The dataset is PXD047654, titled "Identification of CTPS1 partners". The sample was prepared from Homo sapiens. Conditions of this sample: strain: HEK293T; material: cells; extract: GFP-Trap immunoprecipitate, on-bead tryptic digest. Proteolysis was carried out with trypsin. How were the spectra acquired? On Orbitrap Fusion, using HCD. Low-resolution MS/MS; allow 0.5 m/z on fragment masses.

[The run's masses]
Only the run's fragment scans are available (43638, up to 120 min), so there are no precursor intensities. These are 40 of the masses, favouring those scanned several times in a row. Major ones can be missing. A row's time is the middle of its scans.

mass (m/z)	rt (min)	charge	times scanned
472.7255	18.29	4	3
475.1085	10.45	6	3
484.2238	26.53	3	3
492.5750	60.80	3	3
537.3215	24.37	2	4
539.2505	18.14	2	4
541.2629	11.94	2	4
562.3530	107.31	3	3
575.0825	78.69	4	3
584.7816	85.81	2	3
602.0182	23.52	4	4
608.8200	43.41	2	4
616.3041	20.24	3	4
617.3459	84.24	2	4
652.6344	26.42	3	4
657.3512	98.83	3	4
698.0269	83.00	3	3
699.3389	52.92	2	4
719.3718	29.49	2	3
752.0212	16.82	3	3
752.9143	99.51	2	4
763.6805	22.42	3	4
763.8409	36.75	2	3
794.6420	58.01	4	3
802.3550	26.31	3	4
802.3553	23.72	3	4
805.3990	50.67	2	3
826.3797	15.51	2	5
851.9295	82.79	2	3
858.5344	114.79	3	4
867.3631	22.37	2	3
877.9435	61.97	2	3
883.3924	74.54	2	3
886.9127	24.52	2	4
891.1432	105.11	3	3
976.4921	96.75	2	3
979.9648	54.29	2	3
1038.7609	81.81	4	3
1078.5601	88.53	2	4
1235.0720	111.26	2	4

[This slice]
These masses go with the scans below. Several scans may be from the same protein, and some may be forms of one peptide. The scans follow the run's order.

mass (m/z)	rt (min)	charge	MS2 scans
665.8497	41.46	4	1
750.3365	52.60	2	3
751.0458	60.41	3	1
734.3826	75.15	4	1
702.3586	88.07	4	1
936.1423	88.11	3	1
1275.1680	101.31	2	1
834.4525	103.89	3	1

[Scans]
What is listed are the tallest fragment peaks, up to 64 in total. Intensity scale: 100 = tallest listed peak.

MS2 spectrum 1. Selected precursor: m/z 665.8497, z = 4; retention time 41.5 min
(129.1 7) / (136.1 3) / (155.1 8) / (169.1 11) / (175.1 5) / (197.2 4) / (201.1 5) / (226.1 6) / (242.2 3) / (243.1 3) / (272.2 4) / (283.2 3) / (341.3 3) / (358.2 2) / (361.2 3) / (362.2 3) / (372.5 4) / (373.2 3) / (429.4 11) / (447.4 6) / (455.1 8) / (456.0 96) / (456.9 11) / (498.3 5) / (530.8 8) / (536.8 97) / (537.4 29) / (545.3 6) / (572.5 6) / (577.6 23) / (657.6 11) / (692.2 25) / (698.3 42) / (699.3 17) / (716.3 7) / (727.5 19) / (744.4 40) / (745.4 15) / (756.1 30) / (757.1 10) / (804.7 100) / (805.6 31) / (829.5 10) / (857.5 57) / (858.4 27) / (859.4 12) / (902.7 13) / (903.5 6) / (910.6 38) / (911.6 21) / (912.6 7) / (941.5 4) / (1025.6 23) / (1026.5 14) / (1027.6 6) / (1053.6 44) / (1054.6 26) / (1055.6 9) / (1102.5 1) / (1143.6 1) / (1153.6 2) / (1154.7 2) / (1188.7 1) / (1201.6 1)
Identified fragments: 175.1 -> y(1); 272.2 -> y(2); 910.6 -> y(8); 456.0 -> y(8)++; 1025.6 -> y(9); 1153.6 -> y(11); 577.6 -> y(11)++; 692.2 -> y(14)++; 727.5 -> y(15)++; 756.1 -> y(16)++; 804.7 -> y(17)++; 536.8 -> y(17)+++; 902.7 -> y(19)++; 373.2 -> b(3); 744.4 -> b(6); 857.5 -> b(7); 429.4 -> b(7)++; 1053.6 -> b(9); 129.1 -> a(1); 745.4 -> b(6) 13C; 858.4 -> b(7) 13C; 911.6 -> y(8) 13C; 1026.5 -> y(9) 13C; 1054.6 -> b(9) 13C; 1154.7 -> y(11) 13C
Best match: RESELELPVPGAGGDGADPGLSKRPR
Match confidence: 99%
Close rivals: none
From: Isoform 6 of RNA binding protein fox-1 homolog 2 (RBFOX2, O43251-6)

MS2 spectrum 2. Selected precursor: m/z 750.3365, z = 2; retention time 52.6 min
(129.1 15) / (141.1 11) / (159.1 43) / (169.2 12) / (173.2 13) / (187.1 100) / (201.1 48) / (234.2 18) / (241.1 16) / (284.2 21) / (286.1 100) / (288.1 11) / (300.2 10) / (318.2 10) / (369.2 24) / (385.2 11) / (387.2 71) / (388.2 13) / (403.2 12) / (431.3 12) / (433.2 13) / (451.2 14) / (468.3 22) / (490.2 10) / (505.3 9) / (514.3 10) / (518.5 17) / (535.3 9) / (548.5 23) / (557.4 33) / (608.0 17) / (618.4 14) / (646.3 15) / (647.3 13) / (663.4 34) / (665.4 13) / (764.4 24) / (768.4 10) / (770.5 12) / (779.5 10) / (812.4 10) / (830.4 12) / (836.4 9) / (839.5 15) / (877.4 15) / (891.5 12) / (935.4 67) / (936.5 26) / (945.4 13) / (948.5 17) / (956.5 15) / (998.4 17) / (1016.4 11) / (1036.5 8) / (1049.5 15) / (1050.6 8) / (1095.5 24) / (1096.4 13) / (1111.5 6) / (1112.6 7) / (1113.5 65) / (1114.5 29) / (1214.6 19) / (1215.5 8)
Identified fragments: nothing assigned
Best match: unknown

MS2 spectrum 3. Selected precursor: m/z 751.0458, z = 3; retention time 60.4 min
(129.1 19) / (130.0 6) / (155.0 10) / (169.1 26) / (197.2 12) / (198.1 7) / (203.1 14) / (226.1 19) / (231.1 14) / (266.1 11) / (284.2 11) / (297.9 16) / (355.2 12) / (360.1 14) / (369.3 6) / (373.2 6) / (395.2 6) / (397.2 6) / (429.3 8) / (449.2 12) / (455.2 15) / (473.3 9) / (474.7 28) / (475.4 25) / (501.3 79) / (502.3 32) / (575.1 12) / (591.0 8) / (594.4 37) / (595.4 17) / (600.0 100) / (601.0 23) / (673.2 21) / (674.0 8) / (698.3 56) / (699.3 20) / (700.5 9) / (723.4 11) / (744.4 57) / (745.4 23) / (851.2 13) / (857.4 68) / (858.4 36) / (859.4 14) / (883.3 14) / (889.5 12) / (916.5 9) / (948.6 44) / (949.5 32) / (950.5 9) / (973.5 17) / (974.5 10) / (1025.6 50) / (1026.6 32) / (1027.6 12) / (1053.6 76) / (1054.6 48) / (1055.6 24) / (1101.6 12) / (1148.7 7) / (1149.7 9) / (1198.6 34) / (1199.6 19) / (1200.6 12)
Against scan 1, the neutral mass is about 409.25 Da lighter. Recurring here: scan 1's b(3), b(7), b(7)++ and b(9). Shifted by that mass, divided by the ion's charge: that scan's y(8) to 501.3 (y(5) here), y(17)++ to 600.0 (y(14)++ here), y(19)++ to 698.3 (y(16)++ here).
Identified fragments: 501.3 -> y(5); 859.4 -> y(9); 916.5 -> y(10); 973.5 -> y(11); 1101.6 -> y(13); 1198.6 -> y(14); 600.0 -> y(14)++; 698.3 -> y(16)++; 373.2 -> b(3); 857.4 -> b(7); 429.3 -> b(7)++; 1053.6 -> b(9); 591.0 -> y(14)-H2O++; 355.2 -> b(3)-H2O; 1025.6 -> a(9); 129.1 -> y(1)-H2O or a(1); 744.4 -> y(8) or b(6); 858.4 -> b(7) 13C; 974.5 -> y(11) 13C; 1054.6 -> b(9) 13C; 1199.6 -> y(14) 13C
Best match: RESELELPVPGAGGDGADPGLSK
Match confidence: 99%
Close rivals: none
From: Isoform 6 of RNA binding protein fox-1 homolog 2 (RBFOX2, O43251-6)

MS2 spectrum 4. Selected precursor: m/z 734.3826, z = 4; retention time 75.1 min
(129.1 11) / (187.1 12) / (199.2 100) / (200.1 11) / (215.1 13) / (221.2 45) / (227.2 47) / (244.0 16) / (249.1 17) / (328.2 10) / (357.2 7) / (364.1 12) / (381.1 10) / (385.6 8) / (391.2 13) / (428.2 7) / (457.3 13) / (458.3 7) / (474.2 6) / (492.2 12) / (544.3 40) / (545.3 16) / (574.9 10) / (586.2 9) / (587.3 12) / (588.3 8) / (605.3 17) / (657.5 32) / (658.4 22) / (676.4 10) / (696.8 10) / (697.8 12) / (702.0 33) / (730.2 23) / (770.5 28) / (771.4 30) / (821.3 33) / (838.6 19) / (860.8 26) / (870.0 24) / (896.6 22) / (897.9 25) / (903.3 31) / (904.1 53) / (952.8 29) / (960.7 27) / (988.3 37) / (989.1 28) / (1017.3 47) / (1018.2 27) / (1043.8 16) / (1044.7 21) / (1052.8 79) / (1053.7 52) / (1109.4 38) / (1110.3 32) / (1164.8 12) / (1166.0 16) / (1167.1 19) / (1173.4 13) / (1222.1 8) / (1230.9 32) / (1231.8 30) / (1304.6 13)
Identified fragments: 457.3 -> y(4); 544.3 -> y(5); 657.5 -> y(6); 770.5 -> y(7); 385.6 -> y(7)++; 903.3 -> y(15)++; 960.7 -> y(16)++; 1017.3 -> y(17)++; 1052.8 -> y(18)++; 1109.4 -> y(19)++; 1173.4 -> y(20)++; 1230.9 -> y(21)++; 1304.6 -> y(22)++; 870.0 -> y(22)+++; 227.2 -> b(2); 328.2 -> b(3); 129.1 -> y(1)-H2O; 199.2 -> a(2); 730.2 -> prec-H2O++++; 545.3 -> y(5) 13C
Best match: ILTFDQLALDSPKGC[Glutathione]GTVLLSGPRK
Match confidence: 60%
Close rivals: something unlisted, probability 40%
From: Large ribosomal subunit protein eL18 (RPL18, Q07020), if the peptide is right

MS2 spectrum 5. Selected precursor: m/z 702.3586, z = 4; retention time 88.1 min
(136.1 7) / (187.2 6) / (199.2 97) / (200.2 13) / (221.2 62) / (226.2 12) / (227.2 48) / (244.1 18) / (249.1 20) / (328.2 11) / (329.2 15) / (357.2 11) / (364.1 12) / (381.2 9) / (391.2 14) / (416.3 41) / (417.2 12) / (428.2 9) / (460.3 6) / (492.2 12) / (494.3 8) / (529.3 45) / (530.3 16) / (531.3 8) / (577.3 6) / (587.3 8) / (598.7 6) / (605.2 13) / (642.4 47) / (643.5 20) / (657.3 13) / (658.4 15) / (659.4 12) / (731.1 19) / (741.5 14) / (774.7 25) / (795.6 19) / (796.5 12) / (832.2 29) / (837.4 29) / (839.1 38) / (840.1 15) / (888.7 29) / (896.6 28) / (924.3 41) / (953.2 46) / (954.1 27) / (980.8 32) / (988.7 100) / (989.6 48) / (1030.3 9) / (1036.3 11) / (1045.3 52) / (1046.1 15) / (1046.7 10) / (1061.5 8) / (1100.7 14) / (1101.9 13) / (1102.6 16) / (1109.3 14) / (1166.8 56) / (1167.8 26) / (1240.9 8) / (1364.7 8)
Identified fragments: 329.2 -> y(3); 416.3 -> y(4); 529.3 -> y(5); 642.4 -> y(6); 741.5 -> y(7); 1364.7 -> y(11); 795.6 -> y(13)++; 839.1 -> y(14)++; 896.6 -> y(15)++; 953.2 -> y(16)++; 988.7 -> y(17)++; 1045.3 -> y(18)++; 1109.3 -> y(19)++; 1166.8 -> y(20)++; 227.2 -> b(2); 328.2 -> b(3); 199.2 -> a(2); 1102.6 -> a(10); 417.2 -> y(4) 13C; 530.3 -> y(5) 13C; 643.5 -> y(6) 13C
Best match: ILTFDQLALDSPKGC[Glutathione]GTVLLSGPR
Match confidence: 80%
Close rivals: something unlisted, probability 20%
From: Large ribosomal subunit protein eL18 (RPL18, Q07020), if the peptide is right

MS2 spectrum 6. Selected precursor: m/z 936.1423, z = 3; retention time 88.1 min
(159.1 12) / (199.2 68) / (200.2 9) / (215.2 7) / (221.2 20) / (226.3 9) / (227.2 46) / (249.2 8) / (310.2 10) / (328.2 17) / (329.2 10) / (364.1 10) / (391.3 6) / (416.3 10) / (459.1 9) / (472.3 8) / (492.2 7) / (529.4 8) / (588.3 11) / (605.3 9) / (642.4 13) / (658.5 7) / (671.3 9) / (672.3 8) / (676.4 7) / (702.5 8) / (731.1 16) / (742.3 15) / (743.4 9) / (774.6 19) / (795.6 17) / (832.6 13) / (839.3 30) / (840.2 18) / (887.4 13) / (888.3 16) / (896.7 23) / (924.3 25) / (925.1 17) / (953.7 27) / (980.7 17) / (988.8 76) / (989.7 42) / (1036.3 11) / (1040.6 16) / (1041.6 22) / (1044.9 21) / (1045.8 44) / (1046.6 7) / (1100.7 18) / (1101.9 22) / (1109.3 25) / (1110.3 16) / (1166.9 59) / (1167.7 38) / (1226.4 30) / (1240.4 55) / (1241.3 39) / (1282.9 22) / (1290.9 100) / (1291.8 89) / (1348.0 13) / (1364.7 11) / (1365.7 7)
Identified fragments: 416.3 -> y(4); 529.4 -> y(5); 642.4 -> y(6); 1364.7 -> y(11); 795.6 -> y(13)++; 839.3 -> y(14)++; 896.7 -> y(15)++; 988.8 -> y(17)++; 1044.9 -> y(18)++; 1109.3 -> y(19)++; 1166.9 -> y(20)++; 1240.4 -> y(21)++; 1290.9 -> y(22)++; 227.2 -> b(2); 328.2 -> b(3); 887.4 -> y(15)-H2O++; 310.2 -> b(3)-H2O; 199.2 -> a(2); 1365.7 -> y(11) 13C
Best match: ILTFDQLALDSPKGC[Glutathione]GTVLLSGPR
Match confidence: 70%
Close rivals: something unlisted, probability 30%
From: Large ribosomal subunit protein eL18 (RPL18, Q07020), if the peptide is right

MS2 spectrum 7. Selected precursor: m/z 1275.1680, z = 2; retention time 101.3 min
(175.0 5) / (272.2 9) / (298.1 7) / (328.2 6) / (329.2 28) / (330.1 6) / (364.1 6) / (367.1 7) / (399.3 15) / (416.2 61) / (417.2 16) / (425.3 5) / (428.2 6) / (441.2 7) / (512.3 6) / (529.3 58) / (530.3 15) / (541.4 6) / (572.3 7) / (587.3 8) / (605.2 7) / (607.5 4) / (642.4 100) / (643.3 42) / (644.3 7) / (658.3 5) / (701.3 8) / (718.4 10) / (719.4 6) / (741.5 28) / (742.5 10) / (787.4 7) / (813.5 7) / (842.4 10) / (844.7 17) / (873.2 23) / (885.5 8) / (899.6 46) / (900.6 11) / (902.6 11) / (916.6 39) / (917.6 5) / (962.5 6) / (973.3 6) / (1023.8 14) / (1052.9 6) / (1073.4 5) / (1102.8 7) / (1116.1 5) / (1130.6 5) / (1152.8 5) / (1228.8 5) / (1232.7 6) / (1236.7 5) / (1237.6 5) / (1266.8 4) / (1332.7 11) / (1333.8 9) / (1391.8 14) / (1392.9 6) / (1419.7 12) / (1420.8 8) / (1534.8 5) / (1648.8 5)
Identified fragments: 175.0 -> y(1); 272.2 -> y(2); 329.2 -> y(3); 416.2 -> y(4); 529.3 -> y(5); 642.4 -> y(6); 741.5 -> y(7); 842.4 -> y(8); 899.6 -> y(9); 1332.7 -> y(13); 1419.7 -> y(14); 1534.8 -> y(15); 916.6 -> y(18)++; 328.2 -> b(3); 718.4 -> b(6); 902.6 -> b(8); 1130.6 -> b(10); 399.3 -> y(4)-NH3; 512.3 -> y(5)-NH3; 572.3 -> b(5)-H2O; 701.3 -> b(6)-NH3; 813.5 -> b(7)-H2O; 885.5 -> b(8)-NH3; 417.2 -> y(4) 13C; 530.3 -> y(5) 13C; 643.3 -> y(6) 13C; 742.5 -> y(7) 13C; 900.6 -> y(9) 13C; 1333.8 -> y(13) 13C; 1420.8 -> y(14) 13C
Best match: ILTFDQLALDSPKGC[Trioxidation]GTVLLSGPR
Match confidence: 70%
Close rivals: something unlisted, probability 30%
From: Large ribosomal subunit protein eL18 (RPL18, Q07020), if the peptide is right

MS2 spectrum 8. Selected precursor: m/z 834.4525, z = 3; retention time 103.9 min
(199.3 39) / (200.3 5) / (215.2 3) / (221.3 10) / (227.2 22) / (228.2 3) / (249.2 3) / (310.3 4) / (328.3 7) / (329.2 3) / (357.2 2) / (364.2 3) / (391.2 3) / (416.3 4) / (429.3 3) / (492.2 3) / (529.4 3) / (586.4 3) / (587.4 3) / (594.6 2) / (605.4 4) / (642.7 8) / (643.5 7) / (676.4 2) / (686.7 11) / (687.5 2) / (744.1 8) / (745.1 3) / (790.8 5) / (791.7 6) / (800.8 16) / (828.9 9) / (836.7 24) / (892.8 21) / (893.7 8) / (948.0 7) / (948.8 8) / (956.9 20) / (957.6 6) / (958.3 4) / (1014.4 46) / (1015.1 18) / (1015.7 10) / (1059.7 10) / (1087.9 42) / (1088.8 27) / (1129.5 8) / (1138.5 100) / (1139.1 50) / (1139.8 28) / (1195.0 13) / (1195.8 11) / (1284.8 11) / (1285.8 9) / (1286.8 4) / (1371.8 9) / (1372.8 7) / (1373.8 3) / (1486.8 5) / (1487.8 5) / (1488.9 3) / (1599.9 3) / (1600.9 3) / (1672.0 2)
Identified fragments: 416.3 -> y(4); 529.4 -> y(5); 1059.7 -> y(11); 594.6 -> y(12)++; 1284.8 -> y(13); 642.7 -> y(13)++; 1371.8 -> y(14); 686.7 -> y(14)++; 1486.8 -> y(15); 744.1 -> y(15)++; 1599.9 -> y(16); 800.8 -> y(16)++; 892.8 -> y(18)++; 956.9 -> y(19)++; 1014.4 -> y(20)++; 1087.9 -> y(21)++; 1138.5 -> y(22)++; 1195.0 -> y(23)++; 227.2 -> b(2); 328.3 -> b(3); 1015.7 -> b(9); 310.3 -> b(3)-H2O; 199.3 -> a(2); 828.9 -> prec-H2O+++; 1285.8 -> y(13) 13C; 1372.8 -> y(14) 13C; 1487.8 -> y(15) 13C; 1600.9 -> y(16) 13C
Best match: ILTFDQLALDSPKGCGTVLLSGPR
Match confidence: 99%
Close rivals: none
From: Large ribosomal subunit protein eL18 (RPL18, Q07020)

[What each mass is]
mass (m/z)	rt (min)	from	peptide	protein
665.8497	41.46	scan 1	RESELELPVPGAGGDGADPGLSKRPR	RBFOX2
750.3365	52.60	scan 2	unknown	-
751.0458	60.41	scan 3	RESELELPVPGAGGDGADPGLSK	RBFOX2
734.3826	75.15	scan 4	ILTFDQLALDSPKGC[Glutathione]GTVLLSGPRK (uncertain)	RPL18, if the peptide is right
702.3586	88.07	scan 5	ILTFDQLALDSPKGC[Glutathione]GTVLLSGPR (uncertain)	RPL18, if the peptide is right
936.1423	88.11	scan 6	ILTFDQLALDSPKGC[Glutathione]GTVLLSGPR (uncertain)	RPL18, if the peptide is right
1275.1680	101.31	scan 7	ILTFDQLALDSPKGC[Trioxidation]GTVLLSGPR (uncertain)	RPL18, if the peptide is right
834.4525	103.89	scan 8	ILTFDQLALDSPKGCGTVLLSGPR	RPL18

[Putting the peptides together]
- Scans 1 and 3: 2 peptides of Isoform 6 of RNA binding protein fox-1 homolog 2 (RBFOX2, O43251-6). These scans cover residues 24-49 of its 450 residues.